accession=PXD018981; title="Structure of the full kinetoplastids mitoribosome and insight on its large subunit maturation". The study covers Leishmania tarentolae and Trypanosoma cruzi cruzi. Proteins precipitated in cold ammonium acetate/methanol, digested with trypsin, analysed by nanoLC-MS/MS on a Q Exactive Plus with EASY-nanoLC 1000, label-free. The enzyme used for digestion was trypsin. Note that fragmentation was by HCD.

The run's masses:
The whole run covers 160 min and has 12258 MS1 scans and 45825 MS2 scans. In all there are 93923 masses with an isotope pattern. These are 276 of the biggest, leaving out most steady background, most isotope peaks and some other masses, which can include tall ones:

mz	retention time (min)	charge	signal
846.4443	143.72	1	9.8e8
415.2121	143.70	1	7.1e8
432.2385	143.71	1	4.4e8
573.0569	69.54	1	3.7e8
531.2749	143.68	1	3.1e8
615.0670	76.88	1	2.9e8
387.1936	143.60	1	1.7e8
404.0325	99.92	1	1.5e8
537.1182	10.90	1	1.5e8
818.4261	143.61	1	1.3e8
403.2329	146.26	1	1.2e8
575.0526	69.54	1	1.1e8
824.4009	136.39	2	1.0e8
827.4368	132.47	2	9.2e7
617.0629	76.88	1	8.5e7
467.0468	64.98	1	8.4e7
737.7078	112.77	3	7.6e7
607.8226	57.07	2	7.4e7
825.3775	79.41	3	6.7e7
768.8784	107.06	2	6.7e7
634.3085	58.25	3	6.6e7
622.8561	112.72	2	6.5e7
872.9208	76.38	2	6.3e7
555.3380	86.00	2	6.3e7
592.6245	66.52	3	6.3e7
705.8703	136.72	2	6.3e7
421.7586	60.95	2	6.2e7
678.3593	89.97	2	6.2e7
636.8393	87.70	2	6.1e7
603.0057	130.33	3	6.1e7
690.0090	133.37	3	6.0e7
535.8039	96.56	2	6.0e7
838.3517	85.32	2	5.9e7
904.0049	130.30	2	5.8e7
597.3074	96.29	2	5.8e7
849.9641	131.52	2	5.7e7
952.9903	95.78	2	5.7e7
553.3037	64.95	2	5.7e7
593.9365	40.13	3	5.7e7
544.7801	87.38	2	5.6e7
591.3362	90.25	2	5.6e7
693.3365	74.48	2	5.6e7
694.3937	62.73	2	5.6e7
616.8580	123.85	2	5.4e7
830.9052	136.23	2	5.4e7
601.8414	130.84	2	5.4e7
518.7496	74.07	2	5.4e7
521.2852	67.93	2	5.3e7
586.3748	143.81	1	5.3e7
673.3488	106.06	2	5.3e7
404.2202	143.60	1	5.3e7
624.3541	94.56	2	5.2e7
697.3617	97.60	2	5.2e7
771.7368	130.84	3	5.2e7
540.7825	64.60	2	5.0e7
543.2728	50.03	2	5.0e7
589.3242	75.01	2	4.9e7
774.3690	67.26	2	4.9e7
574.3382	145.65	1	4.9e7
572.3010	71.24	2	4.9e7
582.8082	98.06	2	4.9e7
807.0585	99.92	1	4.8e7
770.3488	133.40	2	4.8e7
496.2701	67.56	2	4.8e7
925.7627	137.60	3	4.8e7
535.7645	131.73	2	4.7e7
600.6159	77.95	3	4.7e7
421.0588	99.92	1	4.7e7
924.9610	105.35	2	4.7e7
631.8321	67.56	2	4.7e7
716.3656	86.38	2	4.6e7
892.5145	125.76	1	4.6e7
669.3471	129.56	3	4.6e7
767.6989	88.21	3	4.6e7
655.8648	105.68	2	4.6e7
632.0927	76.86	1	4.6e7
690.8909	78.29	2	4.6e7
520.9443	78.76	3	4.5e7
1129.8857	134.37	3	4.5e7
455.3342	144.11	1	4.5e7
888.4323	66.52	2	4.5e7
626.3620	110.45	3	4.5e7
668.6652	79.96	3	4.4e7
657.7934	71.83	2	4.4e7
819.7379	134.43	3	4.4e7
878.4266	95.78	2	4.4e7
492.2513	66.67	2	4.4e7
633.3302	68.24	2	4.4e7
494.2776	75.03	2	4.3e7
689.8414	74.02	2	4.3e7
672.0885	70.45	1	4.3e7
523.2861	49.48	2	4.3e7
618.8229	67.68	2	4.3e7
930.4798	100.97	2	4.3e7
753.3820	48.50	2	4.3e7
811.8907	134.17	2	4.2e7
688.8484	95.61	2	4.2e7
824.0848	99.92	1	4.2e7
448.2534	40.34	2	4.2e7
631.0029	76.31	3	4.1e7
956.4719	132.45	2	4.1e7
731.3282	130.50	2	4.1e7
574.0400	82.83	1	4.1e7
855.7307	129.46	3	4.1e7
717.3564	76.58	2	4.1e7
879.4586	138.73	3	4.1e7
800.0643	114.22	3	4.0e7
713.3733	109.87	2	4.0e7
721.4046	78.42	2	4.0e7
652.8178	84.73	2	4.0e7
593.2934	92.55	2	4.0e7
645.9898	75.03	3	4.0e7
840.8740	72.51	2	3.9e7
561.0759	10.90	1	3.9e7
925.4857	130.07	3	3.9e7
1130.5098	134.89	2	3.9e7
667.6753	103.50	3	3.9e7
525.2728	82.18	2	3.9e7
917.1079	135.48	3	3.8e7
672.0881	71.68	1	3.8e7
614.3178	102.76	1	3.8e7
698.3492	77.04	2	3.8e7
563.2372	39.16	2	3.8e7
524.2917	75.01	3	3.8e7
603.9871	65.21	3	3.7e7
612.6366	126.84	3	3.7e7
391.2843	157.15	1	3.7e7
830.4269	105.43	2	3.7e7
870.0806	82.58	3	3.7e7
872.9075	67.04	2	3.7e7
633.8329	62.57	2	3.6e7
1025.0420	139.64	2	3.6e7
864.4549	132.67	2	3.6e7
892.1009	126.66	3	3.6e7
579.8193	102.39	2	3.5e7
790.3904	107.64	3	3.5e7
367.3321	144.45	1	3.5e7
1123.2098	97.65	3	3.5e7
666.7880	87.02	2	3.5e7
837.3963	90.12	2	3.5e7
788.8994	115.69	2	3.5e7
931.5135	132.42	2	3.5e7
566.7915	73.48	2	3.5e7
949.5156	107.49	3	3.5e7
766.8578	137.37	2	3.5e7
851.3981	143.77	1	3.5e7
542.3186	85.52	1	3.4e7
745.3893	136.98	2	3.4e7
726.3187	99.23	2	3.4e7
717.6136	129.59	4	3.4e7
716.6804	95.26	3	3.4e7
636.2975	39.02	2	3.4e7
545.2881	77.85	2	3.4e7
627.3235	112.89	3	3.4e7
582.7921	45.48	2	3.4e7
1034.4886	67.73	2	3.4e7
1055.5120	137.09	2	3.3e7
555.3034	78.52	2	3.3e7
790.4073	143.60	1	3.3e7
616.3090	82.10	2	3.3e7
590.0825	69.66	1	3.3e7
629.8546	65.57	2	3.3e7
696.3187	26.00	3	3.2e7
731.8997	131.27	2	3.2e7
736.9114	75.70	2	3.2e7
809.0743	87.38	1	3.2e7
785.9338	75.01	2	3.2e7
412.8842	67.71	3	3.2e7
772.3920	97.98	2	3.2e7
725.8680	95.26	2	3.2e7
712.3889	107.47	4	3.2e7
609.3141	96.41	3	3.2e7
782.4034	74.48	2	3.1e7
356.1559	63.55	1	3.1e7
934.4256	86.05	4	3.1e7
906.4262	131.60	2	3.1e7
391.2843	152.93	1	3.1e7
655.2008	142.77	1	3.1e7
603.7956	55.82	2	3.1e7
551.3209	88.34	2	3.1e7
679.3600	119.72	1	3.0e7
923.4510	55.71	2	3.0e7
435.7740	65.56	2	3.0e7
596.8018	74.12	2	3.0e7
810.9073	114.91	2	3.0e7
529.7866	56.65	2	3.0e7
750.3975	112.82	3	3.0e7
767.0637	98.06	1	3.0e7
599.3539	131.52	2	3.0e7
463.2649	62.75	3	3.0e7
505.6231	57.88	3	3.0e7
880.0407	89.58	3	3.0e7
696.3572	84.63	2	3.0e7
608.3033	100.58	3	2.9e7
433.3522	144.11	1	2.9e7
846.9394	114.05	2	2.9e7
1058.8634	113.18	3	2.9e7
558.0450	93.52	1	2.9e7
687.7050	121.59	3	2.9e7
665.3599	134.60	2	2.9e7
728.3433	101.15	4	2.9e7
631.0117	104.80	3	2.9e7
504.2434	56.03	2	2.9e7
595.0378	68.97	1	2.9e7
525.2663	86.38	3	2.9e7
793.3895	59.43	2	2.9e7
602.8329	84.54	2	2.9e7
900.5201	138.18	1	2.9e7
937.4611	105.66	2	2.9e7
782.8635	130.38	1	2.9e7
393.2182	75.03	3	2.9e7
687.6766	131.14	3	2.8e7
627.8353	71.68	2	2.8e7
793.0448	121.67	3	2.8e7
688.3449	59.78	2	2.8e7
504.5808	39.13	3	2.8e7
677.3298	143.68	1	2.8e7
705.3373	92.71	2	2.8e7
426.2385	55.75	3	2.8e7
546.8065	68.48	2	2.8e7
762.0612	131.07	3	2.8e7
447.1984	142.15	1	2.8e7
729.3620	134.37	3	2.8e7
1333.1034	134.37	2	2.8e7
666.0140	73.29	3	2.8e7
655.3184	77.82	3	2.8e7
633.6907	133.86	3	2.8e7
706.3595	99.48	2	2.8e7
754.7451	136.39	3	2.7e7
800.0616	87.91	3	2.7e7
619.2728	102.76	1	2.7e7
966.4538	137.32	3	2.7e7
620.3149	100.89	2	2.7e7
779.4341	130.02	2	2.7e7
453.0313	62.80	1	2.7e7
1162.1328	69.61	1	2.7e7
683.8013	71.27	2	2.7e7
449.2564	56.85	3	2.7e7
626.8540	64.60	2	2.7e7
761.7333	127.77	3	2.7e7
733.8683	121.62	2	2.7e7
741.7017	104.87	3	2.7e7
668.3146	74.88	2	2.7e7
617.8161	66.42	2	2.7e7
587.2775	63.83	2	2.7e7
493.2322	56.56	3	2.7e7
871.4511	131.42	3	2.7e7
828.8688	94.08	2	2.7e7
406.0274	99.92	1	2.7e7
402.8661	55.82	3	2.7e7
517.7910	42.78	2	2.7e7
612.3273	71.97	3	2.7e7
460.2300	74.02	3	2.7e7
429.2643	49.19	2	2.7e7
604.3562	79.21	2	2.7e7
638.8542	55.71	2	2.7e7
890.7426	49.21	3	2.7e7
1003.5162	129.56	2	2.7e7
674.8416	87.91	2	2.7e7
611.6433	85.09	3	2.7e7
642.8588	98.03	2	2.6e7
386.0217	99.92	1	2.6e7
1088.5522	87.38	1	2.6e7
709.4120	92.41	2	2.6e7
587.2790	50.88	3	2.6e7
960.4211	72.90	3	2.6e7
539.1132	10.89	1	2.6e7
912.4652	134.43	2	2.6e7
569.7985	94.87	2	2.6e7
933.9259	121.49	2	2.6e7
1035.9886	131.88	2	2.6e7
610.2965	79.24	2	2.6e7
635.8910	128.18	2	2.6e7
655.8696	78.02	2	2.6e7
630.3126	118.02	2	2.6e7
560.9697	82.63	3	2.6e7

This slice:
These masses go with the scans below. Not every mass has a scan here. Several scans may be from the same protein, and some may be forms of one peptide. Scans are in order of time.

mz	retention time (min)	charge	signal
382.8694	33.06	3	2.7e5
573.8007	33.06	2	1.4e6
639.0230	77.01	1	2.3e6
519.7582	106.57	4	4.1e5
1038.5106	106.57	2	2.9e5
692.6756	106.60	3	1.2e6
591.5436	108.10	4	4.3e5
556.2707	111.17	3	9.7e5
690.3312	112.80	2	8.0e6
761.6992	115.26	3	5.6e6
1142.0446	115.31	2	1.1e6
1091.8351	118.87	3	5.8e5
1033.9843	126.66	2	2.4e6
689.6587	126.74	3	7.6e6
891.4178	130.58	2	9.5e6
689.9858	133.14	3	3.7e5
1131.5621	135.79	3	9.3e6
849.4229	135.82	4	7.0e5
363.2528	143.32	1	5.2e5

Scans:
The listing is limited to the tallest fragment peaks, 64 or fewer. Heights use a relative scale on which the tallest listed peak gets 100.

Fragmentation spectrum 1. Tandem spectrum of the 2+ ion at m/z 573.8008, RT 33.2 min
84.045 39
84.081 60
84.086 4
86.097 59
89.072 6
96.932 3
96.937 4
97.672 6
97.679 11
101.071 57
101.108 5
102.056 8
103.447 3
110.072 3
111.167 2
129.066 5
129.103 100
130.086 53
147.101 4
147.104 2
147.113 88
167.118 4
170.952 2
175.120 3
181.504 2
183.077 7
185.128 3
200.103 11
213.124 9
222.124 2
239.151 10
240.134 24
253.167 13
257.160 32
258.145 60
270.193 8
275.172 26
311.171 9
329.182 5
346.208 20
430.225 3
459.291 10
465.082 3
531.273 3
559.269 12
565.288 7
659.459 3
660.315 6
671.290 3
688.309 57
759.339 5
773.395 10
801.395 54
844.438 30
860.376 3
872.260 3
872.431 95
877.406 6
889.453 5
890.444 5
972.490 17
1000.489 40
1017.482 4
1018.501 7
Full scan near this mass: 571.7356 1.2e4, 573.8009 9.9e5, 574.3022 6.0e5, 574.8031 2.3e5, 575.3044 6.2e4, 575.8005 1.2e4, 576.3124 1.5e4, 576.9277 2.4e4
Peak assignments: 147.113 -> y1, 275.172 -> y2, 346.208 -> y3, 459.291 -> y4, 877.406 -> y7, 270.193 -> b2, 430.225 -> b3, 559.269 -> b4, 688.309 -> b5, 801.395 -> b6, 872.431 -> b7, 1000.489 -> b8, 129.103 -> y1-H2O, 130.086 -> y1-NH3, 257.160 -> y2-H2O, 258.145 -> y2-NH3, 329.182 -> y3-NH3, 860.376 -> y7-NH3, 253.167 -> b2-NH3, 531.273 -> a4, 660.315 -> a5, 773.395 -> a6, 844.438 -> a7, 972.490 -> a8, 565.288 -> precursor-NH3 2+, 185.128 -> int. LA, 200.103 -> int. AQ, 84.045 -> imm E-H2O, 84.081 -> imm K-NH3, 86.097 -> imm L/I, 101.071 -> imm Q, 101.108 -> imm K, 102.056 -> imm E
Rank 1: LRC(cam)EELAQK (firm, 99%)
Protein: Pentacotripeptide-repeat region of PRORP domain-containing protein (LtaPh_2017200, A0A640KET7)

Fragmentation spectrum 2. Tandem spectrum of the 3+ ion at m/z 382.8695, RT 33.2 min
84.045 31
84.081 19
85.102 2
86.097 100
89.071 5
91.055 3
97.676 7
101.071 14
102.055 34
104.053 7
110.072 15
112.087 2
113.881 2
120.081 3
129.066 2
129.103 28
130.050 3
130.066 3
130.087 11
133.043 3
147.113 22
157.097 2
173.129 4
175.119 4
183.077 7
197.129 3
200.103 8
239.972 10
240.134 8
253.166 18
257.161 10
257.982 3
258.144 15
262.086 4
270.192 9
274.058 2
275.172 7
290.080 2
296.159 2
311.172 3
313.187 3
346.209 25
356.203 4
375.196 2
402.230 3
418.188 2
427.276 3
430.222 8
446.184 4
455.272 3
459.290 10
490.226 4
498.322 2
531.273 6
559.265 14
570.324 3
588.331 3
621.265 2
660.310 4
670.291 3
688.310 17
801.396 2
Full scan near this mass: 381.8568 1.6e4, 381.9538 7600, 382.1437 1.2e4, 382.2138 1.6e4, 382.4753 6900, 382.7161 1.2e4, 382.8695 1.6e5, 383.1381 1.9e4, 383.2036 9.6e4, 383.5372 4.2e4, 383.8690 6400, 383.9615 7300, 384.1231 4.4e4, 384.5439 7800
Same neutral mass as scan 1, at another charge and at about the same time. Shared peaks include that scan's b3, b4, b5, b6, y1, y2, y3 and y4.
Peak assignments: 147.113 -> y1, 275.172 -> y2, 346.209 -> y3, 459.290 -> y4, 588.331 -> y5, 270.192 -> b2, 430.222 -> b3, 559.265 -> b4, 688.310 -> b5, 801.396 -> b6, 129.103 -> y1-H2O, 130.087 -> y1-NH3, 257.161 -> y2-H2O, 258.144 -> y2-NH3, 570.324 -> y5-H2O, 253.166 -> b2-NH3, 670.291 -> b5-H2O, 402.230 -> a3, 531.273 -> a4, 660.310 -> a5, 200.103 -> int. AQ, 262.086 -> int. C(cam)E-CO, 290.080 -> int. C(cam)E, 313.187 -> int. LAQ, 446.184 -> int. RC(cam)E, 84.045 -> imm E-H2O, 84.081 -> imm K-NH3, 86.097 -> imm L/I, 101.071 -> imm Q, 102.055 -> imm E, 112.087 -> imm R-NH3, 133.043 -> imm C(cam)
Rank 1: LRC(cam)EELAQK (firm, 99%)
Protein: Pentacotripeptide-repeat region of PRORP domain-containing protein (LtaPh_2017200, A0A640KET7)

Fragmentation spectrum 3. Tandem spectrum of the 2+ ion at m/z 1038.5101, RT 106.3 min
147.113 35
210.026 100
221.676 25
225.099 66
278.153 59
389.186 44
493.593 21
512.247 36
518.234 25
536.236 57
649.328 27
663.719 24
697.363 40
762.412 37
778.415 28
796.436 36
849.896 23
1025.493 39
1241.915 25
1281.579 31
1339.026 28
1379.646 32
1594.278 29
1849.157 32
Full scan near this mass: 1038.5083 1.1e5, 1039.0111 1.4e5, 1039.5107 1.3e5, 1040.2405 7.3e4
Peak assignments: 147.113 -> y1, 278.153 -> y2, 536.236 -> y4, 649.328 -> y5, 762.412 -> y6, 1379.646 -> y12, 225.099 -> b2, 512.247 -> b5, 697.363 -> b7, 796.436 -> b8, 1025.493 -> b10, 389.186 -> y3-H2O, 518.234 -> y4-H2O, 778.415 -> b8-H2O
Rank 1: HSSSLGKVNDSMALIEEMK (firm, 99%)
Protein: Pentacotripeptide-repeat region of PRORP domain-containing protein (LtaPh_2017200, A0A640KET7)

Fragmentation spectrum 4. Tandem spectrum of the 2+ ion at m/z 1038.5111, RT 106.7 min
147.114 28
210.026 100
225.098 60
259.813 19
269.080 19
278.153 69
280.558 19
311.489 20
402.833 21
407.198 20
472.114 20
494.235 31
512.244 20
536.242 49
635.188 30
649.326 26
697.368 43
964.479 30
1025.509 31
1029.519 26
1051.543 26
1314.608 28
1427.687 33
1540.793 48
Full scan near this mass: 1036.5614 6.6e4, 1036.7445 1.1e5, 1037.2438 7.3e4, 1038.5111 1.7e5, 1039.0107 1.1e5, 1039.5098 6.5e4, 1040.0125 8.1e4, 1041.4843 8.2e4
The same precursor as scan 3 and at about the same time. The peaks in common include that scan's b2, b5, b7, b10, y1, y2, y4 and y5.
Peak assignments: 147.114 -> y1, 278.153 -> y2, 407.198 -> y3, 536.242 -> y4, 649.326 -> y5, 964.479 -> y8, 225.098 -> b2, 512.244 -> b5, 697.368 -> b7, 1025.509 -> b10, 1314.608 -> b13, 1427.687 -> b14, 1540.793 -> b15, 494.235 -> b5-H2O, 1029.519 -> precursor-H2O 2+
Rank 1: HSSSLGKVNDSMALIEEMK (firm, 99%)
Protein: Pentacotripeptide-repeat region of PRORP domain-containing protein (LtaPh_2017200, A0A640KET7)

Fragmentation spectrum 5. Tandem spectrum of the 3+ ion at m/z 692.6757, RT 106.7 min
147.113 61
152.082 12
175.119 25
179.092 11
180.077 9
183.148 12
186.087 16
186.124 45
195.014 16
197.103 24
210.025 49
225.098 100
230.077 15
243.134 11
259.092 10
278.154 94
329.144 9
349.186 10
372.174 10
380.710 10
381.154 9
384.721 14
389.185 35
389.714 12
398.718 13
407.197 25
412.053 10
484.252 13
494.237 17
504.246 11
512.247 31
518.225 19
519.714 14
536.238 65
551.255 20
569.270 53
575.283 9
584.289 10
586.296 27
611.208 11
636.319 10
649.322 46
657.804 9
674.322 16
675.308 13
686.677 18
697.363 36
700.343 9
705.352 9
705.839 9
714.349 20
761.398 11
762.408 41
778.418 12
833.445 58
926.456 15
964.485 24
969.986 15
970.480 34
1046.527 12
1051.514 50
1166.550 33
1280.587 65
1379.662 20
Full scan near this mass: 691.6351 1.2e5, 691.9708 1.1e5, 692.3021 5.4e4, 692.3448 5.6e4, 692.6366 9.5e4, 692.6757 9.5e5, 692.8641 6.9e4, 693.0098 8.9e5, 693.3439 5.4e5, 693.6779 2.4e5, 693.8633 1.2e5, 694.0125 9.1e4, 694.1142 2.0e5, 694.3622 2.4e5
Same neutral mass as scan 3, at another charge and at about the same time. The peaks in common include that scan's b5, b7, y1, y2, y4, y5, y6 and y12.
Peak assignments: 147.113 -> y1, 278.154 -> y2, 407.197 -> y3, 536.238 -> y4, 649.322 -> y5, 762.408 -> y6, 833.445 -> y7, 964.485 -> y8, 1051.514 -> y9, 1166.550 -> y10, 1280.587 -> y11, 1379.662 -> y12, 926.456 -> y17 2+, 969.986 -> y18 2+, 225.098 -> b2, 512.247 -> b5, 569.270 -> b6, 697.363 -> b7, 349.186 -> b7 2+, 398.718 -> b8 2+, 657.804 -> b13 2+, 714.349 -> b14 2+, 389.185 -> y3-H2O, 518.225 -> y4-H2O, 381.154 -> b4-H2O, 494.237 -> b5-H2O, 551.255 -> b6-H2O, 778.418 -> b8-H2O, 389.714 -> b8-H2O 2+, 504.246 -> b10-H2O 2+, 705.352 -> b14-H2O 2+, 705.839 -> b14-NH3 2+, 197.103 -> a2, 484.252 -> a5, 686.677 -> precursor-H2O 3+, 186.124 -> int. GK, 230.077 -> int. ND, 243.134 -> int. IE, 259.092 -> int. EE, 329.144 -> int. VND, 970.480 -> y18 2+ isotope
Rank 1: HSSSLGKVNDSMALIEEMK (firm, 99%)
Protein: Pentacotripeptide-repeat region of PRORP domain-containing protein (LtaPh_2017200, A0A640KET7)

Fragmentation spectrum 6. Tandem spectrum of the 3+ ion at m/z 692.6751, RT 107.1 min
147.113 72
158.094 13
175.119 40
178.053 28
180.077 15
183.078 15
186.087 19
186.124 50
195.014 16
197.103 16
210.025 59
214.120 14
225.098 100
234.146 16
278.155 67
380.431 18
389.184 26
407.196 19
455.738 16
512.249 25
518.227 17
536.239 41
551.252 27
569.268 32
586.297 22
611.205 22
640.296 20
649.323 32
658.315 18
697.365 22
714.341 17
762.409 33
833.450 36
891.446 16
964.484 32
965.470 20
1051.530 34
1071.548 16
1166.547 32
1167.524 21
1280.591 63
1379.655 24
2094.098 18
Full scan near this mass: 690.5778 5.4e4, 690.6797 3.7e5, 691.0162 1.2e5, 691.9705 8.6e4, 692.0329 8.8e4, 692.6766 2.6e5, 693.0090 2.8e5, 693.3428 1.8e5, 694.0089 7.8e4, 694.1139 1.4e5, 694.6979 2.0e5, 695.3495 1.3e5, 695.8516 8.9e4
Same precursor as scan 5 and at about the same time. The peaks in common include that scan's y5, y6, y7, y8, y9, y10, y11 and y12.
Peak assignments: 147.113 -> y1, 278.155 -> y2, 407.196 -> y3, 536.239 -> y4, 649.323 -> y5, 762.409 -> y6, 833.450 -> y7, 964.484 -> y8, 1051.530 -> y9, 1166.547 -> y10, 1280.591 -> y11, 1379.655 -> y12, 225.098 -> b2, 512.249 -> b5, 569.268 -> b6, 697.365 -> b7, 455.738 -> b9 2+, 965.470 -> b18 2+, 389.184 -> y3-H2O, 518.227 -> y4-H2O, 551.252 -> b6-H2O, 197.103 -> a2, 186.124 -> int. GK, 214.120 -> int. VN
Rank 1: HSSSLGKVNDSMALIEEMK (firm, 99%)
Protein: Pentacotripeptide-repeat region of PRORP domain-containing protein (LtaPh_2017200, A0A640KET7)

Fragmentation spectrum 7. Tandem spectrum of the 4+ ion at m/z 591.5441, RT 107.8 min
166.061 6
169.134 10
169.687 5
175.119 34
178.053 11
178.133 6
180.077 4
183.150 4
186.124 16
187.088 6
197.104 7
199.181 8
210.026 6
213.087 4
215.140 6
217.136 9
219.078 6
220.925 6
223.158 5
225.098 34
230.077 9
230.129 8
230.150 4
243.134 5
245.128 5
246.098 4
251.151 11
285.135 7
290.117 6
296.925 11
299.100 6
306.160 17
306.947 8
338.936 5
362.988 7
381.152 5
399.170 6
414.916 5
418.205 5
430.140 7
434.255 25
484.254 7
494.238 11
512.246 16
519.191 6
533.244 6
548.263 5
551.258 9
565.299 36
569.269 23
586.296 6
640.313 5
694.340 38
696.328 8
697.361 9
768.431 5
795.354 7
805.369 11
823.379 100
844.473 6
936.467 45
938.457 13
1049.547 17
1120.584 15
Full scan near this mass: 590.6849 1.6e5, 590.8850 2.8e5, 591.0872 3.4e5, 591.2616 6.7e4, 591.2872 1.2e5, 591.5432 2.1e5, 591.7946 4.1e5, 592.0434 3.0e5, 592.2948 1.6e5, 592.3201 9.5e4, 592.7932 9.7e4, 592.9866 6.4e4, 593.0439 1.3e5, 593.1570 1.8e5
Relative to scan 4, the neutral mass is about 287.14 Da heavier. Shared peaks include that scan's b2, b5 and b7. Shifted by that mass: that scan's y1 to 434.255 (y3 here), y2 to 565.299 (y4 here), y3 to 694.340 (y5 here), y4 to 823.379 (y6 here), y5 to 936.467 (y7 here).
Peak assignments: 175.119 -> y1, 306.160 -> y2, 434.255 -> y3, 565.299 -> y4, 694.340 -> y5, 823.379 -> y6, 936.467 -> y7, 1049.547 -> y8, 1120.584 -> y9, 225.098 -> b2, 512.246 -> b5, 569.269 -> b6, 285.135 -> b6 2+, 697.361 -> b7, 548.263 -> y4-NH3, 805.369 -> y6-H2O, 381.152 -> b4-H2O, 494.238 -> b5-H2O, 551.258 -> b6-H2O, 197.104 -> a2, 484.254 -> a5, 186.124 -> int. GK, 215.140 -> int. IE-CO, 219.078 -> int. SM, 230.077 -> int. ND, 243.134 -> int. IE, 290.117 -> int. SMA
Rank 1: HSSSLGKVNDSMALIEEMKMR (firm, 99%)
Protein: Pentacotripeptide-repeat region of PRORP domain-containing protein (LtaPh_2017200, A0A640KET7)

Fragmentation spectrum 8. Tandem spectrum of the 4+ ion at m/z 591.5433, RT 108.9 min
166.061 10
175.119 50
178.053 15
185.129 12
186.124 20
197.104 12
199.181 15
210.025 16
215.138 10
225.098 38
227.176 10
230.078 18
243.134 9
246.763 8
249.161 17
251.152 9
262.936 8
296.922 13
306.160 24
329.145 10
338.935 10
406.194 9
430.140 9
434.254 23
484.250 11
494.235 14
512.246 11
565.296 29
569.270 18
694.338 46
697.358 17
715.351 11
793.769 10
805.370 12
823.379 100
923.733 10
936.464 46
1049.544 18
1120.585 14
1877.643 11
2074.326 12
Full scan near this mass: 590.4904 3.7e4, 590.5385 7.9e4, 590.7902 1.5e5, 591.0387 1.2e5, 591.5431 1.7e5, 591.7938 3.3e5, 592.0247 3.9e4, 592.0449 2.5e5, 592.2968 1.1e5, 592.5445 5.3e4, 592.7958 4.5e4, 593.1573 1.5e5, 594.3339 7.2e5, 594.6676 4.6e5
Same precursor as scan 7. Recurring here: scan 7's y2, y3, y4, y5, y6, y7, y8 and y9.
Peak assignments: 175.119 -> y1, 306.160 -> y2, 434.254 -> y3, 565.296 -> y4, 694.338 -> y5, 823.379 -> y6, 936.464 -> y7, 1049.544 -> y8, 1120.585 -> y9, 225.098 -> b2, 512.246 -> b5, 569.270 -> b6, 697.358 -> b7, 805.370 -> y6-H2O, 494.235 -> b5-H2O, 197.104 -> a2, 484.250 -> a5, 185.129 -> int. AL, 186.124 -> int. GK, 199.181 -> int. LI-CO, 215.138 -> int. IE-CO, 227.176 -> int. LI, 230.078 -> int. ND, 243.134 -> int. IE, 329.145 -> int. VND
Rank 1: HSSSLGKVNDSMALIEEMKMR (firm, 99%)
Protein: Pentacotripeptide-repeat region of PRORP domain-containing protein (LtaPh_2017200, A0A640KET7)

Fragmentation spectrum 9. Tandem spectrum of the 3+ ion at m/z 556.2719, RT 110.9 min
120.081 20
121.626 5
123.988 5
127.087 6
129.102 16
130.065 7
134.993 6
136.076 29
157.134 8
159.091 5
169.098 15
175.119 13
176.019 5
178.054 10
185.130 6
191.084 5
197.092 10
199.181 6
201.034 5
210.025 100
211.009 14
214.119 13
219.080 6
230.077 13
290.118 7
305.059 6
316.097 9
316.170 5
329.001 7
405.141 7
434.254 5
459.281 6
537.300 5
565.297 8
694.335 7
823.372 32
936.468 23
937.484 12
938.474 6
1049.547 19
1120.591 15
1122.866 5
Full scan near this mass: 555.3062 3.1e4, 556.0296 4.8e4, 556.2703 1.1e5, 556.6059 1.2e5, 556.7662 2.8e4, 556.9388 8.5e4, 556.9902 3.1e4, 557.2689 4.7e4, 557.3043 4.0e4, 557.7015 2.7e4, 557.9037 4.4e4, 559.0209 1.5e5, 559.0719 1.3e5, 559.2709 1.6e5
Relative to scan 8, the neutral mass is about 696.35 Da lighter. Shared peaks include scan 8's y1, y3, y4, y5, y6, y7, y8 and y9.
Peak assignments: 175.119 -> y1, 434.254 -> y3, 565.297 -> y4, 694.335 -> y5, 823.372 -> y6, 936.468 -> y7, 1049.547 -> y8, 1120.591 -> y9, 214.119 -> b2, 197.092 -> b2-NH3, 290.118 -> int. SMA, 316.170 -> int. MAL, 405.141 -> int. DSMA
Rank 1: VNDSMALIEEMKMR (firm, 99%)
Protein: Pentacotripeptide-repeat region of PRORP domain-containing protein (LtaPh_2017200, A0A640KET7)

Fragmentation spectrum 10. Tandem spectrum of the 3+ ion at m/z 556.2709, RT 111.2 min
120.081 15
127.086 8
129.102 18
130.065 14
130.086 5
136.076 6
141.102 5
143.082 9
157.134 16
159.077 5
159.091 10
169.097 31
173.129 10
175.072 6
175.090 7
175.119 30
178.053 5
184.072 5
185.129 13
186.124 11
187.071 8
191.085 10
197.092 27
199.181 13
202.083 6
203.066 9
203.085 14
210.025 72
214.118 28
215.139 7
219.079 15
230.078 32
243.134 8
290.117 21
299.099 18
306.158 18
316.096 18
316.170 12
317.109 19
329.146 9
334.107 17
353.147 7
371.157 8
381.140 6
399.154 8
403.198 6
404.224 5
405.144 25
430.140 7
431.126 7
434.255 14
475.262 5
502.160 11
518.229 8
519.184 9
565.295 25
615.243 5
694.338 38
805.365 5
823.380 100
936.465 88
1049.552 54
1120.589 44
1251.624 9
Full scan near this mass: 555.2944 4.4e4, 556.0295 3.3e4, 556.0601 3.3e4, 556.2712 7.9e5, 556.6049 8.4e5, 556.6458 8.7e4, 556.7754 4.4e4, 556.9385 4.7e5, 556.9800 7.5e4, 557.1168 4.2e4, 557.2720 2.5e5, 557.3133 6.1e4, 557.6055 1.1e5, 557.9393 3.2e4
Same precursor as scan 9 and at about the same time. Recurring here: scan 9's y1, y3, y4, y5, y6, y7, y8 and y9.
Peak assignments: 175.119 -> y1, 306.158 -> y2, 434.255 -> y3, 565.295 -> y4, 694.338 -> y5, 823.380 -> y6, 936.465 -> y7, 1049.552 -> y8, 1120.589 -> y9, 1251.624 -> y10, 214.118 -> b2, 329.146 -> b3, 805.365 -> y6-H2O, 197.092 -> b2-NH3, 399.154 -> b4-NH3, 186.124 -> a2, 157.134 -> int. AL-CO, 175.072 -> int. DS-CO, 175.090 -> int. MA-CO, 185.129 -> int. AL, 191.085 -> int. SM-CO, 202.083 -> int. ND-CO, 203.066 -> int. DS, 203.085 -> int. MA, 215.139 -> int. IE-CO, 219.079 -> int. SM, 230.078 -> int. ND, 243.134 -> int. IE, 290.117 -> int. SMA, 299.099 -> int. NDS-H2O, 316.096 -> int. DSM-H2O, 316.170 -> int. MAL, 317.109 -> int. NDS, 334.107 -> int. DSM, 403.198 -> int. SMAL, 405.144 -> int. DSMA, 518.229 -> int. EEMK
Rank 1: VNDSMALIEEMKMR (firm, 99%)
Protein: Pentacotripeptide-repeat region of PRORP domain-containing protein (LtaPh_2017200, A0A640KET7)

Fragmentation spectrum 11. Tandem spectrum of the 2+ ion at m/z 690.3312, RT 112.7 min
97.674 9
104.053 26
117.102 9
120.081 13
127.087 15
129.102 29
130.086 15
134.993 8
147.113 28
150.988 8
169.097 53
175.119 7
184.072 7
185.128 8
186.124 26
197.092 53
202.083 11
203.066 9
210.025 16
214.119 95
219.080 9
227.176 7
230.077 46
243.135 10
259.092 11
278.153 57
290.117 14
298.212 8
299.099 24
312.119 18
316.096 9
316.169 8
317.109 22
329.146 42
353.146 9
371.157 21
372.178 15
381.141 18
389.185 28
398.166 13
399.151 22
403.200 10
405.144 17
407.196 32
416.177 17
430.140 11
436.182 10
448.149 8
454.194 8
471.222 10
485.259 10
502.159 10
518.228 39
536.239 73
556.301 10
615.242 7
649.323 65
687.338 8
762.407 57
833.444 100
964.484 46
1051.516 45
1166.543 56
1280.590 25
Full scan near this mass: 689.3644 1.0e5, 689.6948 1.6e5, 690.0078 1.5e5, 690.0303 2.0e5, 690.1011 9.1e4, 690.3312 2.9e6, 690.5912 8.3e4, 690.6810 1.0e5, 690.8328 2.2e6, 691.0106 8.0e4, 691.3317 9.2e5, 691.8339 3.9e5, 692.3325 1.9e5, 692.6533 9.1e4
Against scan 10, the neutral mass is about 287.14 Da lighter. The peaks in common include scan 10's b2 and b3. Moved by the same mass: scan 10's y3 to 147.113 (y1 here), y4 to 278.153 (y2 here), y5 to 407.196 (y3 here), y6 to 536.239 (y4 here), y7 to 649.323 (y5 here).
Peak assignments: 147.113 -> y1, 278.153 -> y2, 407.196 -> y3, 536.239 -> y4, 649.323 -> y5, 762.407 -> y6, 833.444 -> y7, 964.484 -> y8, 1051.516 -> y9, 1166.543 -> y10, 1280.590 -> y11, 214.119 -> b2, 329.146 -> b3, 416.177 -> b4, 129.102 -> y1-H2O, 130.086 -> y1-NH3, 389.185 -> y3-H2O, 518.228 -> y4-H2O, 197.092 -> b2-NH3, 312.119 -> b3-NH3, 398.166 -> b4-H2O, 399.151 -> b4-NH3, 186.124 -> a2, 185.128 -> int. AL, 202.083 -> int. ND-CO, 203.066 -> int. DS, 219.080 -> int. SM, 227.176 -> int. LI, 230.077 -> int. ND, 243.135 -> int. IE, 259.092 -> int. EE, 290.117 -> int. SMA, 298.212 -> int. ALI, 299.099 -> int. NDS-H2O, 316.169 -> int. MAL, 317.109 -> int. NDS, 372.178 -> int. IEE, 403.200 -> int. SMAL, 405.144 -> int. DSMA, 448.149 -> int. NDSM, 485.259 -> int. LIEE, 104.053 -> imm M
Rank 1: VNDSMALIEEMK (firm, 99%)
Protein: Pentacotripeptide-repeat region of PRORP domain-containing protein (LtaPh_2017200, A0A640KET7)

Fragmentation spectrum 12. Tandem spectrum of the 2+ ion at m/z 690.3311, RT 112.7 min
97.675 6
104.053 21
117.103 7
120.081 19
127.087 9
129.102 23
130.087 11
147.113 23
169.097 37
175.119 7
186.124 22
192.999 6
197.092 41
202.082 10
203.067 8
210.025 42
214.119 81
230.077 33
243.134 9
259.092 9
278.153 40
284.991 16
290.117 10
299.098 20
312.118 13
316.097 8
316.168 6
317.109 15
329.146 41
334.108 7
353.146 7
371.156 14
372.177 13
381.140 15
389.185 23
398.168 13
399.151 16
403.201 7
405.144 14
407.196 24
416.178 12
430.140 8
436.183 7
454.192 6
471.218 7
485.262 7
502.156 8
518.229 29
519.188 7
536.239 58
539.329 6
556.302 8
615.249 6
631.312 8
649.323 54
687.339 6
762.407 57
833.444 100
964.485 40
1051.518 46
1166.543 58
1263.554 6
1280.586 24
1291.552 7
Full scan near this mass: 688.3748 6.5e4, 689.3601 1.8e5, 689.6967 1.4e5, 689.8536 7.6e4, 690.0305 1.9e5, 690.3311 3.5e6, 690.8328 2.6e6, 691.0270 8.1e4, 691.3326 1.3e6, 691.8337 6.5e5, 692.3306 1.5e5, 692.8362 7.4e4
Same precursor as scan 11 and at about the same time. Recurring here: that scan's y4, y5, y6, y7, y8, y9, y10 and y11.
Peak assignments: 147.113 -> y1, 278.153 -> y2, 407.196 -> y3, 536.239 -> y4, 649.323 -> y5, 762.407 -> y6, 833.444 -> y7, 964.485 -> y8, 1051.518 -> y9, 1166.543 -> y10, 1280.586 -> y11, 214.119 -> b2, 329.146 -> b3, 416.178 -> b4, 129.102 -> y1-H2O, 130.087 -> y1-NH3, 389.185 -> y3-H2O, 518.229 -> y4-H2O, 631.312 -> y5-H2O, 1263.554 -> y11-NH3, 197.092 -> b2-NH3, 312.118 -> b3-NH3, 398.168 -> b4-H2O, 399.151 -> b4-NH3, 186.124 -> a2, 202.082 -> int. ND-CO, 203.067 -> int. DS, 230.077 -> int. ND, 243.134 -> int. IE, 259.092 -> int. EE, 290.117 -> int. SMA, 299.098 -> int. NDS-H2O, 316.097 -> int. DSM-H2O, 316.168 -> int. MAL, 317.109 -> int. NDS, 334.108 -> int. DSM, 372.177 -> int. IEE, 403.201 -> int. SMAL, 405.144 -> int. DSMA, 485.262 -> int. LIEE, 104.053 -> imm M
Rank 1: VNDSMALIEEMK (firm, 99%)
Protein: Pentacotripeptide-repeat region of PRORP domain-containing protein (LtaPh_2017200, A0A640KET7)

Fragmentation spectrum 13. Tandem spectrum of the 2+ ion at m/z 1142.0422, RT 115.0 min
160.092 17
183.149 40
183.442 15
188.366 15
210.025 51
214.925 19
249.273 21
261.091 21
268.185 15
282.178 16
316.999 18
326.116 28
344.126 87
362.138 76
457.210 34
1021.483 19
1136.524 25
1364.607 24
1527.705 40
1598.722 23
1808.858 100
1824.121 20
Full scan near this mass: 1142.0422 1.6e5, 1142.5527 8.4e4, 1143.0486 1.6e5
Peak assignments: 1021.483 -> y9, 1136.524 -> y10, 1364.607 -> y12, 1527.705 -> y13, 1598.722 -> y14, 1808.858 -> y16, 261.091 -> b2, 362.138 -> b3, 344.126 -> b3-H2O, 457.210 -> b4-H2O, 282.178 -> int. PIA
Rank 1: EMTIPIAYLDDESERTNASK (good, 90%)
Protein: Pentacotripeptide-repeat region of PRORP domain-containing protein (LtaPh_2017200, A0A640KET7)

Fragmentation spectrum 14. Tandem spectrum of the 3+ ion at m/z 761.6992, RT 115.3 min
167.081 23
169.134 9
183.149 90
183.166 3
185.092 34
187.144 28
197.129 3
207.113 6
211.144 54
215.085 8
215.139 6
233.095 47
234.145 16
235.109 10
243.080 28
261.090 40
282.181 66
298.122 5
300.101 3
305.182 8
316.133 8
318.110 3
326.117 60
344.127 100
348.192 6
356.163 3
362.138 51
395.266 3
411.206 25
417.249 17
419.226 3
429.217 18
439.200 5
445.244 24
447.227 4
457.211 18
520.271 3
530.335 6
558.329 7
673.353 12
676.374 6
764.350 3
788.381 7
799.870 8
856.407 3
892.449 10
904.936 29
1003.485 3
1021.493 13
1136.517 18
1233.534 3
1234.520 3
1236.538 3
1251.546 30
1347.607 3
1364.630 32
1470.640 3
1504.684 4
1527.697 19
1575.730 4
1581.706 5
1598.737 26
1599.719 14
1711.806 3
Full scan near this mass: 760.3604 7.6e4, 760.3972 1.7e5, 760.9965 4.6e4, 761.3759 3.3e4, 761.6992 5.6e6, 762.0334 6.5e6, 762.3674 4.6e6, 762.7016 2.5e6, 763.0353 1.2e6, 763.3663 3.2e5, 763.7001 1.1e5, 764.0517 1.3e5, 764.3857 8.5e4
Same neutral mass as scan 13, in a different charge state and at about the same time. The peaks in common include that scan's b2, b3, y9, y10, y12, y13 and y14.
Peak assignments: 234.145 -> y2, 305.182 -> y3, 419.226 -> y4, 520.271 -> y5, 676.374 -> y6, 892.449 -> y8, 1021.493 -> y9, 1136.517 -> y10, 1251.546 -> y11, 1364.630 -> y12, 1527.697 -> y13, 764.350 -> y13 2+, 1598.737 -> y14, 799.870 -> y14 2+, 1711.806 -> y15, 856.407 -> y15 2+, 904.936 -> y16 2+, 261.090 -> b2, 362.138 -> b3, 1003.485 -> y9-H2O, 1233.534 -> y11-H2O, 1234.520 -> y11-NH3, 1347.607 -> y12-NH3, 1581.706 -> y14-NH3, 243.080 -> b2-H2O, 344.127 -> b3-H2O, 457.211 -> b4-H2O, 233.095 -> a2, 183.149 -> int. IP-CO, 187.144 -> int. TI-CO, 197.129 -> int. TI-H2O, 207.113 -> int. AY-CO, 211.144 -> int. IP, 215.139 -> int. TI, 235.109 -> int. AY, 282.181 -> int. PIA, 348.192 -> int. IAY, 395.266 -> int. IPIA, 445.244 -> int. PIAY, 558.329 -> int. PIAYL, 673.353 -> int. PIAYLD
Rank 1: EMTIPIAYLDDESERTNASK (firm, 99%)
Protein: Pentacotripeptide-repeat region of PRORP domain-containing protein (LtaPh_2017200, A0A640KET7)

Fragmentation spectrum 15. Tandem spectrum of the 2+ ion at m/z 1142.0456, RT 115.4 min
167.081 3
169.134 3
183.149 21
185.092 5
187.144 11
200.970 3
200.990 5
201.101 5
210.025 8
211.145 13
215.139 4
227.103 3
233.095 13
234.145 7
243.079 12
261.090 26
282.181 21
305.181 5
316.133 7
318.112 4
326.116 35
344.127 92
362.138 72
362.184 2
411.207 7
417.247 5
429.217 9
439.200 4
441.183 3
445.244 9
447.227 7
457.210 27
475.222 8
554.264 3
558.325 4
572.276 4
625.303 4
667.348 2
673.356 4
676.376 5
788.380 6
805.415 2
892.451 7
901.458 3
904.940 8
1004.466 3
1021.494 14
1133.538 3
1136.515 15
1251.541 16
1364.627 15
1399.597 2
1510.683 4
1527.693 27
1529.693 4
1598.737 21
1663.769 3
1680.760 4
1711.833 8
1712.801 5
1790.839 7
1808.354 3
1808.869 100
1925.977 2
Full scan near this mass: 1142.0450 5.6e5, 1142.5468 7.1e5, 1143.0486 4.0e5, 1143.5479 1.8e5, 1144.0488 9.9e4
Same neutral mass as scan 14, at another charge and at about the same time. The peaks in common include that scan's y9, y10, y11, y12, y13, y14, y15 and y16 2+.
Peak assignments: 234.145 -> y2, 305.181 -> y3, 676.376 -> y6, 805.415 -> y7, 892.451 -> y8, 1021.494 -> y9, 1136.515 -> y10, 1251.541 -> y11, 1364.627 -> y12, 1527.693 -> y13, 1598.737 -> y14, 1711.833 -> y15, 1808.869 -> y16, 904.940 -> y16 2+, 261.090 -> b2, 362.138 -> b3, 475.222 -> b4, 572.276 -> b5, 788.380 -> y7-NH3, 1004.466 -> y9-NH3, 1510.683 -> y13-NH3, 1790.839 -> y16-H2O, 243.079 -> b2-H2O, 344.127 -> b3-H2O, 457.210 -> b4-H2O, 554.264 -> b5-H2O, 667.348 -> b6-H2O, 901.458 -> b8-H2O, 233.095 -> a2, 447.227 -> a4, 1133.538 -> precursor-NH3 2+, 183.149 -> int. IP-CO, 187.144 -> int. TI-CO, 211.145 -> int. IP, 215.139 -> int. TI, 282.181 -> int. PIA, 445.244 -> int. PIAY, 673.356 -> int. PIAYLD
Rank 1: EMTIPIAYLDDESERTNASK (firm, 99%)
Protein: Pentacotripeptide-repeat region of PRORP domain-containing protein (LtaPh_2017200, A0A640KET7)

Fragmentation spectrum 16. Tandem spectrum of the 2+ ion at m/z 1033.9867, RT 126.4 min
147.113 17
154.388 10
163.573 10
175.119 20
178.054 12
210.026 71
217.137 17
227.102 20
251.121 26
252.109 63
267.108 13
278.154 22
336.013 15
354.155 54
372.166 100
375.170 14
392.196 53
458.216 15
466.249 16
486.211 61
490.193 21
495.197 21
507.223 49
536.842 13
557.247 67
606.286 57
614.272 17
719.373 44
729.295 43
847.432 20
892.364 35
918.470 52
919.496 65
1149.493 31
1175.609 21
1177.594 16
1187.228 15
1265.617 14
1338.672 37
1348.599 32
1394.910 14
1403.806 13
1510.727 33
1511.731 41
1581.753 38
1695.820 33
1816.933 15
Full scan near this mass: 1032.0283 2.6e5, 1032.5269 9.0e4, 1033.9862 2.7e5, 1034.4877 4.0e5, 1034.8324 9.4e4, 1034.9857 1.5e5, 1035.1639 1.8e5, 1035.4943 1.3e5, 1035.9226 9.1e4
Peak assignments: 147.113 -> y1, 278.154 -> y2, 392.196 -> y3, 507.223 -> y4, 606.286 -> y5, 719.373 -> y6, 847.432 -> y7, 918.470 -> y8, 1175.609 -> y11, 1338.672 -> y12, 1510.727 -> y14, 1581.753 -> y15, 1695.820 -> y16, 372.166 -> b3, 486.211 -> b4, 557.247 -> b5, 614.272 -> b6, 729.295 -> b7, 892.364 -> b8, 490.193 -> b9 2+, 1149.493 -> b11, 1348.599 -> b13, 375.170 -> y3-NH3, 354.155 -> b3-H2O, 458.216 -> a4, 252.109 -> int. HN, 1511.731 -> y14 isotope
Rank 1: SFHNAGDYSAVAQIVDNMK (firm, 99%)
Protein: Pentacotripeptide-repeat region of PRORP domain-containing protein (LtaPh_2017200, A0A640KET7)

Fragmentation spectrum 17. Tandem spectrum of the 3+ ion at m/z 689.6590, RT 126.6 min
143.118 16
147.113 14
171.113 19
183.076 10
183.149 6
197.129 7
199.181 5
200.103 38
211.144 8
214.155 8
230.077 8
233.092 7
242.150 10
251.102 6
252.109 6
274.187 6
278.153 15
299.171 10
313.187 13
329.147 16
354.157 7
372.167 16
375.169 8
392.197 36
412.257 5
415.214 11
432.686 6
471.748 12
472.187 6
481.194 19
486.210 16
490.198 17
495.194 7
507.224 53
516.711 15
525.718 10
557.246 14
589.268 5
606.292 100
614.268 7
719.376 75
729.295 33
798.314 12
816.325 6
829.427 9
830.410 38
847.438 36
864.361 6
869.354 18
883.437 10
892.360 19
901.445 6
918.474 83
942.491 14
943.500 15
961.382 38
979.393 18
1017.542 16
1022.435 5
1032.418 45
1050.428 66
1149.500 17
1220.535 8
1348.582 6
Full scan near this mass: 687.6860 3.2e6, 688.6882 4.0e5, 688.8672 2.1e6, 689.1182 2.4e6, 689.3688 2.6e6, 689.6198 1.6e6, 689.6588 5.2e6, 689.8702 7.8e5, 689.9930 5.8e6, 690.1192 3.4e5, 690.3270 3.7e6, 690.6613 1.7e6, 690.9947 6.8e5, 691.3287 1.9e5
The same neutral mass as scan 16, at another charge and at about the same time. Shared peaks include that scan's y1, y2, y3, y4, y5, y6, y7 and y8.
Peak assignments: 147.113 -> y1, 278.153 -> y2, 392.197 -> y3, 507.224 -> y4, 606.292 -> y5, 719.376 -> y6, 847.438 -> y7, 918.474 -> y8, 1017.542 -> y9, 372.167 -> b3, 486.210 -> b4, 557.246 -> b5, 614.268 -> b6, 729.295 -> b7, 892.360 -> b8, 979.393 -> b9, 490.198 -> b9 2+, 1050.428 -> b10, 525.718 -> b10 2+, 1149.500 -> b11, 1220.535 -> b12, 1348.582 -> b13, 375.169 -> y3-NH3, 589.268 -> y5-NH3, 829.427 -> y7-H2O, 830.410 -> y7-NH3, 415.214 -> y7-H2O 2+, 901.445 -> y8-NH3, 354.157 -> b3-H2O, 961.382 -> b9-H2O, 481.194 -> b9-H2O 2+, 1032.418 -> b10-H2O, 516.711 -> b10-H2O 2+, 864.361 -> a8, 1022.435 -> a10, 143.118 -> int. AV-CO, 171.113 -> int. AV, 200.103 -> int. AQ, 214.155 -> int. QI-CO, 230.077 -> int. DN, 233.092 -> int. YS-H2O, 242.150 -> int. QI, 251.102 -> int. YS, 252.109 -> int. HN, 299.171 -> int. VAQ, 313.187 -> int. AQI, 329.147 -> int. VDN, 412.257 -> int. VAQI
Rank 1: SFHNAGDYSAVAQIVDNMK (firm, 99%)
Protein: Pentacotripeptide-repeat region of PRORP domain-containing protein (LtaPh_2017200, A0A640KET7)

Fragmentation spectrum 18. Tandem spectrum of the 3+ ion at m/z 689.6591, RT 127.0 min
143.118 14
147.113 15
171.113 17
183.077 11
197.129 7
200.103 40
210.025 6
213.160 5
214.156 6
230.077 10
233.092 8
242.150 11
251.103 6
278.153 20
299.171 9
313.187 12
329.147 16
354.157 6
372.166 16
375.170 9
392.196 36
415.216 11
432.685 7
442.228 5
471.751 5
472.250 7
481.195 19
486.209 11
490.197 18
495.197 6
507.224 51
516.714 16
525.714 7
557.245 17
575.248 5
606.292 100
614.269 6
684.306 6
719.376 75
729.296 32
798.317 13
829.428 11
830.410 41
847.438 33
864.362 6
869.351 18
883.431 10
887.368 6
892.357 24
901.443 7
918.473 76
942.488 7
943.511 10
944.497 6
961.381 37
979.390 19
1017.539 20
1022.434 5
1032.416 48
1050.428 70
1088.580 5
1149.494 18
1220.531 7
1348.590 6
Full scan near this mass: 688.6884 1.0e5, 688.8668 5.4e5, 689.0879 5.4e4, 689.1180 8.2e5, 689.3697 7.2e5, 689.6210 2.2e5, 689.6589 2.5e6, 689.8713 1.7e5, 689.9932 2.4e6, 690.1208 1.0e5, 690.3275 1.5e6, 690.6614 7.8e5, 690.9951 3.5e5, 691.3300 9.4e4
The same precursor as scan 17 and at about the same time. The peaks in common include that scan's y2, y3, y4, y5, y6, y7, y8 and y9.
Peak assignments: 147.113 -> y1, 278.153 -> y2, 392.196 -> y3, 507.224 -> y4, 606.292 -> y5, 719.376 -> y6, 847.438 -> y7, 918.473 -> y8, 1017.539 -> y9, 1088.580 -> y10, 372.166 -> b3, 486.209 -> b4, 557.245 -> b5, 614.269 -> b6, 729.296 -> b7, 892.357 -> b8, 979.390 -> b9, 490.197 -> b9 2+, 1050.428 -> b10, 525.714 -> b10 2+, 1149.494 -> b11, 575.248 -> b11 2+, 1220.531 -> b12, 1348.590 -> b13, 375.170 -> y3-NH3, 829.428 -> y7-H2O, 830.410 -> y7-NH3, 415.216 -> y7-H2O 2+, 901.443 -> y8-NH3, 354.157 -> b3-H2O, 961.381 -> b9-H2O, 481.195 -> b9-H2O 2+, 1032.416 -> b10-H2O, 516.714 -> b10-H2O 2+, 864.362 -> a8, 1022.434 -> a10, 143.118 -> int. AV-CO, 171.113 -> int. AV, 200.103 -> int. AQ, 213.160 -> int. IV, 214.156 -> int. QI-CO, 230.077 -> int. DN, 233.092 -> int. YS-H2O, 242.150 -> int. QI, 251.103 -> int. YS, 299.171 -> int. VAQ, 313.187 -> int. AQI, 329.147 -> int. VDN, 442.228 -> int. IVDN
Rank 1: SFHNAGDYSAVAQIVDNMK (firm, 99%)
Protein: Pentacotripeptide-repeat region of PRORP domain-containing protein (LtaPh_2017200, A0A640KET7)

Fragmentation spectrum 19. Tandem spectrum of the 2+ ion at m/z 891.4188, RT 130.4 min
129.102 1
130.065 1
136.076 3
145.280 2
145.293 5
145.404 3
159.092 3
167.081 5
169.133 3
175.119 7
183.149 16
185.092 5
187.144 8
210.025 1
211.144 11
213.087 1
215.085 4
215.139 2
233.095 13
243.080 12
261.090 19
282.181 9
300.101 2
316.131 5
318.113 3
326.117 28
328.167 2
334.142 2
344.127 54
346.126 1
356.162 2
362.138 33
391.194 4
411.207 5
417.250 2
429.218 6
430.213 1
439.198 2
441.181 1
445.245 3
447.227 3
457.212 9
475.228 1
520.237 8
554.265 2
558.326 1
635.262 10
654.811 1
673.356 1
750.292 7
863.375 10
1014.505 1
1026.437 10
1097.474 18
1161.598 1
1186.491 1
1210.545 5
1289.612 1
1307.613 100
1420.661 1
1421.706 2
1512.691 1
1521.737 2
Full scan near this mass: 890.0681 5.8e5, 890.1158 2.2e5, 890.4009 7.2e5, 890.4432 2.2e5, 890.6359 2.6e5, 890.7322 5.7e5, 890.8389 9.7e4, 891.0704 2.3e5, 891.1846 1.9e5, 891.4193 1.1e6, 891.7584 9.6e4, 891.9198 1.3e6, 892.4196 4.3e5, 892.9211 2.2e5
Against scan 13, this peptide measures about 501.25 Da lighter. Shared peaks include that scan's b2 and b3. Moved by the same mass: scan 13's y9 to 520.237 (y4 here), y10 to 635.262 (y5 here), y12 to 863.375 (y7 here), y13 to 1026.437 (y8 here), y14 to 1097.474 (y9 here).
Peak assignments: 175.119 -> y1, 391.194 -> y3, 520.237 -> y4, 635.262 -> y5, 750.292 -> y6, 863.375 -> y7, 1026.437 -> y8, 1097.474 -> y9, 1307.613 -> y11, 1521.737 -> y13, 261.090 -> b2, 362.138 -> b3, 1289.612 -> y11-H2O, 243.080 -> b2-H2O, 344.127 -> b3-H2O, 457.212 -> b4-H2O, 554.265 -> b5-H2O, 233.095 -> a2, 334.142 -> a3, 183.149 -> int. IP-CO, 187.144 -> int. TI-CO, 211.144 -> int. IP, 215.139 -> int. TI, 282.181 -> int. PIA, 346.126 -> int. ESE, 445.245 -> int. PIAY, 558.326 -> int. PIAYL, 673.356 -> int. PIAYLD, 136.076 -> imm Y
Rank 1: EMTIPIAYLDDESER (firm, 99%)
Protein: Pentacotripeptide-repeat region of PRORP domain-containing protein (LtaPh_2017200, A0A640KET7)

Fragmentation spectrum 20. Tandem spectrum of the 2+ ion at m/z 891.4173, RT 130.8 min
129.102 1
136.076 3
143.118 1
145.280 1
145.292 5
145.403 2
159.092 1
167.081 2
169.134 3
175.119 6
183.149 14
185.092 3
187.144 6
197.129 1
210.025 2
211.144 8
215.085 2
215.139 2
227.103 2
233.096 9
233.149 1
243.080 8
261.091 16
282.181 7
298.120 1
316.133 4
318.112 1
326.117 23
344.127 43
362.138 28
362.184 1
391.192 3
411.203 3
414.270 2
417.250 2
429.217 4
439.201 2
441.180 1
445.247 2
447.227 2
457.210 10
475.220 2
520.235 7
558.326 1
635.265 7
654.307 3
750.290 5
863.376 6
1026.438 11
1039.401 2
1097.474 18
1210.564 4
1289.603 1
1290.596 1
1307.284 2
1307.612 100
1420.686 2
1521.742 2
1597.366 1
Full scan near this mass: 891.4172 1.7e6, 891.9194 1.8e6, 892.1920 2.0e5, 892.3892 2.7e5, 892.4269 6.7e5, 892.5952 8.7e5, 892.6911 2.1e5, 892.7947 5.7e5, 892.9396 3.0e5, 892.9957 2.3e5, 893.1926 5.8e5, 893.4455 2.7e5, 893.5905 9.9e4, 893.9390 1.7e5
The same precursor as scan 19 and at about the same time. The peaks in common include scan 19's y4, y5, y6, y7, y8, y9, y11 and y13.
Peak assignments: 175.119 -> y1, 391.192 -> y3, 520.235 -> y4, 635.265 -> y5, 750.290 -> y6, 863.376 -> y7, 1026.438 -> y8, 1097.474 -> y9, 1210.564 -> y10, 1307.612 -> y11, 654.307 -> y11 2+, 1420.686 -> y12, 1521.742 -> y13, 261.091 -> b2, 362.138 -> b3, 475.220 -> b4, 1289.603 -> y11-H2O, 1290.596 -> y11-NH3, 243.080 -> b2-H2O, 344.127 -> b3-H2O, 457.210 -> b4-H2O, 233.096 -> a2, 447.227 -> a4, 183.149 -> int. IP-CO, 187.144 -> int. TI-CO, 197.129 -> int. TI-H2O, 211.144 -> int. IP, 215.139 -> int. TI, 282.181 -> int. PIA, 445.247 -> int. PIAY, 558.326 -> int. PIAYL, 136.076 -> imm Y
Rank 1: EMTIPIAYLDDESER (firm, 99%)
Protein: Pentacotripeptide-repeat region of PRORP domain-containing protein (LtaPh_2017200, A0A640KET7)

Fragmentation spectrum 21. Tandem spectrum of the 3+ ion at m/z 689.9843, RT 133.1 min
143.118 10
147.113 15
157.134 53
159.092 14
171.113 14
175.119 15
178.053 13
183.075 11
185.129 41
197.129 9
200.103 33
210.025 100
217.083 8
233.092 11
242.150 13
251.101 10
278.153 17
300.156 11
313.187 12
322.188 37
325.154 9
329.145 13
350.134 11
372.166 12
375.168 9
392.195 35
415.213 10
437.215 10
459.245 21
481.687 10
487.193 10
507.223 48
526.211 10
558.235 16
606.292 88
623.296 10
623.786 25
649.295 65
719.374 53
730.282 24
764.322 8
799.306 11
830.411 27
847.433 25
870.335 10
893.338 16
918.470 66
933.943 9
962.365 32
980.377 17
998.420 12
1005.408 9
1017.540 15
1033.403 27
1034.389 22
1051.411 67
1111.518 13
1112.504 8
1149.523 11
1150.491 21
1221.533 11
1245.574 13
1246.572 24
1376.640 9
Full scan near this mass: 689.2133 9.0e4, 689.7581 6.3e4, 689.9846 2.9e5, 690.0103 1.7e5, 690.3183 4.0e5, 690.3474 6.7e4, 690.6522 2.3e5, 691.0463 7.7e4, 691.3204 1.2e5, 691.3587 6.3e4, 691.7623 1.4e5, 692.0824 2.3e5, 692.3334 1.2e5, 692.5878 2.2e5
Against scan 16, this peptide measures about 0.97 Da heavier. The peaks in common include that scan's y1, y2, y3, y4, y5, y6, y7 and y8. Shifted by that mass: scan 16's b4 to 487.193, b7 to 730.282, b8 to 893.338, b11 to 1150.491.
Peak assignments: 147.113 -> y1, 278.153 -> y2, 392.195 -> y3, 507.223 -> y4, 606.292 -> y5, 719.374 -> y6, 847.433 -> y7, 918.470 -> y8, 1017.540 -> y9, 372.166 -> b3, 487.193 -> b4, 558.235 -> b5, 730.282 -> b7, 893.338 -> b8, 980.377 -> b9, 1051.411 -> b10, 526.211 -> b10 2+, 1150.491 -> b11, 375.168 -> y3-NH3, 830.411 -> y7-NH3, 415.213 -> y7-H2O 2+, 962.365 -> b9-H2O, 481.687 -> b9-H2O 2+, 1033.403 -> b10-H2O, 1034.389 -> b10-NH3, 143.118 -> int. AV-CO, 171.113 -> int. AV, 200.103 -> int. AQ, 233.092 -> int. YS-H2O, 242.150 -> int. QI, 251.101 -> int. YS, 313.187 -> int. AQI, 329.145 -> int. VDN
Rank 1: SFHN(deam)AGDYSAVAQIVDNMK (firm, 99%)
Protein: Pentacotripeptide-repeat region of PRORP domain-containing protein (LtaPh_2017200, A0A640KET7)

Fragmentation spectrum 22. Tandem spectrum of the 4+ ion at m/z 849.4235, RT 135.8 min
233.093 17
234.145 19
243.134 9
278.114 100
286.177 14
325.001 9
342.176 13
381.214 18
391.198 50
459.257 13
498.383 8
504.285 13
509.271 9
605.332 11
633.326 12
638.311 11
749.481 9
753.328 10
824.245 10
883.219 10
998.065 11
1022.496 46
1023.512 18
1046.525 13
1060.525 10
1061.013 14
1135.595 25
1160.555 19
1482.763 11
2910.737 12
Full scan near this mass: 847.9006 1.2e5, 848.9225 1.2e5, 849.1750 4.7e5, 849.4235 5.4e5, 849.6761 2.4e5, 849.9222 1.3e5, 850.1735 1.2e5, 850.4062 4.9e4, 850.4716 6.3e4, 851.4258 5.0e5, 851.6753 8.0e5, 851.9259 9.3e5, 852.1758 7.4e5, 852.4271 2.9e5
Peak assignments: 234.145 -> y2, 381.214 -> y3, 509.271 -> y4, 638.311 -> y5, 1135.595 -> y10, 1060.525 -> y19 2+, 278.114 -> b2, 391.198 -> b3, 504.285 -> b4, 633.326 -> b5, 1046.525 -> b9, 1160.555 -> b10, 605.332 -> a5, 243.134 -> int. LE, 342.176 -> int. LNN
Rank 1: YNLLEADLNNLSGTPEEEVRPVMAVEQFSK picked at isotope +2 (good, 90%)
Protein: Pentacotripeptide-repeat region of PRORP domain-containing protein (LtaPh_2017200, A0A640KET7)

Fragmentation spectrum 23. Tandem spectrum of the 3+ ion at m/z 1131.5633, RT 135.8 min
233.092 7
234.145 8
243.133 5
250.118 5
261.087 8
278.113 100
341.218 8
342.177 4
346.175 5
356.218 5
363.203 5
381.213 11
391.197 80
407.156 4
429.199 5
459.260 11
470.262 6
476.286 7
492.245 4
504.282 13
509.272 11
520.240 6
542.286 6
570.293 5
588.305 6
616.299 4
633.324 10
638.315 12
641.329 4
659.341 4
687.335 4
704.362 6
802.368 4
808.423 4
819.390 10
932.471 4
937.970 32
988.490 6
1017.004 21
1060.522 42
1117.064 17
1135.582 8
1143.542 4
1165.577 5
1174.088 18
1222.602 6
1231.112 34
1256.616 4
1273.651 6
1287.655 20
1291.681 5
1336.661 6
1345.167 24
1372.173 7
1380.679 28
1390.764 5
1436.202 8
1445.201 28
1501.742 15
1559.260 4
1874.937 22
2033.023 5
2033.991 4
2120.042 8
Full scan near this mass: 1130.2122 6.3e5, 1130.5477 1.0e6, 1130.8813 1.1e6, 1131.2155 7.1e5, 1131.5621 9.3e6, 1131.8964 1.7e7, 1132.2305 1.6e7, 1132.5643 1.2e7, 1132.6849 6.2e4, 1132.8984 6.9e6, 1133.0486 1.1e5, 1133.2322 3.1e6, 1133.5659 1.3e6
Peak assignments: 234.145 -> y2, 381.213 -> y3, 509.272 -> y4, 638.315 -> y5, 808.423 -> y7, 1135.582 -> y10, 1291.681 -> y11, 1390.764 -> y12, 1874.937 -> y16, 937.970 -> y16 2+, 988.490 -> y17 2+, 1017.004 -> y18 2+, 2120.042 -> y19, 1060.522 -> y19 2+, 1117.064 -> y20 2+, 1174.088 -> y21 2+, 1231.112 -> y22 2+, 1287.655 -> y23 2+, 1345.167 -> y24 2+, 1380.679 -> y25 2+, 1445.201 -> y26 2+, 1501.742 -> y27 2+, 278.113 -> b2, 391.197 -> b3, 504.282 -> b4, 633.324 -> b5, 704.362 -> b6, 819.390 -> b7, 932.471 -> b8, 1273.651 -> b11, 492.245 -> y4-NH3, 1165.577 -> y21-NH3 2+, 1222.602 -> y22-NH3 2+, 1372.173 -> y25-NH3 2+, 1436.202 -> y26-H2O 2+, 261.087 -> b2-NH3, 616.299 -> b5-NH3, 687.335 -> b6-NH3, 802.368 -> b7-NH3, 1143.542 -> b10-NH3, 1256.616 -> b11-NH3, 250.118 -> a2, 363.203 -> a3, 476.286 -> a4, 243.133 -> int. LE, 341.218 -> int. NLL, 342.177 -> int. LNN, 356.218 -> int. LLE, 429.199 -> int. LEAD, 470.262 -> int. NLLE
Rank 1: YNLLEADLNNLSGTPEEEVRPVMAVEQFSK (firm, 99%)
Protein: Pentacotripeptide-repeat region of PRORP domain-containing protein (LtaPh_2017200, A0A640KET7)

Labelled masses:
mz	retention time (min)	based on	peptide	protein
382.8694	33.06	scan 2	LRC(cam)EELAQK	Pentacotripeptide-repeat region of PRORP domain-containing protein (A0A640KET7)
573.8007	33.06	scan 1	LRC(cam)EELAQK	Pentacotripeptide-repeat region of PRORP domain-containing protein (A0A640KET7)
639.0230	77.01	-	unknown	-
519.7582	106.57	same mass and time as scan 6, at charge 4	HSSSLGKVNDSMALIEEMK	Pentacotripeptide-repeat region of PRORP domain-containing protein (A0A640KET7)
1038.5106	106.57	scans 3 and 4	HSSSLGKVNDSMALIEEMK	Pentacotripeptide-repeat region of PRORP domain-containing protein (A0A640KET7)
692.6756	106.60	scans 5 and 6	HSSSLGKVNDSMALIEEMK	Pentacotripeptide-repeat region of PRORP domain-containing protein (A0A640KET7)
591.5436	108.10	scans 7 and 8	HSSSLGKVNDSMALIEEMKMR	Pentacotripeptide-repeat region of PRORP domain-containing protein (A0A640KET7)
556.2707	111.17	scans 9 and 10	VNDSMALIEEMKMR	Pentacotripeptide-repeat region of PRORP domain-containing protein (A0A640KET7)
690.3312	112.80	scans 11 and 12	VNDSMALIEEMK	Pentacotripeptide-repeat region of PRORP domain-containing protein (A0A640KET7)
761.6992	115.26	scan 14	EMTIPIAYLDDESERTNASK	Pentacotripeptide-repeat region of PRORP domain-containing protein (A0A640KET7)
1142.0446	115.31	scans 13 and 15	EMTIPIAYLDDESERTNASK	Pentacotripeptide-repeat region of PRORP domain-containing protein (A0A640KET7)
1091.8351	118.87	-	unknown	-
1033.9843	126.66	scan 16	SFHNAGDYSAVAQIVDNMK	Pentacotripeptide-repeat region of PRORP domain-containing protein (A0A640KET7)
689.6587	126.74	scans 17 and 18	SFHNAGDYSAVAQIVDNMK	Pentacotripeptide-repeat region of PRORP domain-containing protein (A0A640KET7)
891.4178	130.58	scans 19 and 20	EMTIPIAYLDDESER	Pentacotripeptide-repeat region of PRORP domain-containing protein (A0A640KET7)
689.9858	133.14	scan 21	SFHN(deam)AGDYSAVAQIVDNMK	Pentacotripeptide-repeat region of PRORP domain-containing protein (A0A640KET7)
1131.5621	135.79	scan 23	YNLLEADLNNLSGTPEEEVRPVMAVEQFSK	Pentacotripeptide-repeat region of PRORP domain-containing protein (A0A640KET7)
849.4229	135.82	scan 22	YNLLEADLNNLSGTPEEEVRPVMAVEQFSK picked at isotope +2	Pentacotripeptide-repeat region of PRORP domain-containing protein (A0A640KET7)
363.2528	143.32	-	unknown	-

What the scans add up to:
- Scans 1, 2, 3, 4, 5, 6, 7, 8, 9, 10, 11, 12, 13, 14, 15, 16, 17, 18, 19, 20, 21, 22 and 23: 9 peptides of Pentacotripeptide-repeat region of PRORP domain-containing protein (LtaPh_2017200, A0A640KET7). These scans cover residues 140-189, 248-268, 283-301 and 370-378 of its 1018 residues.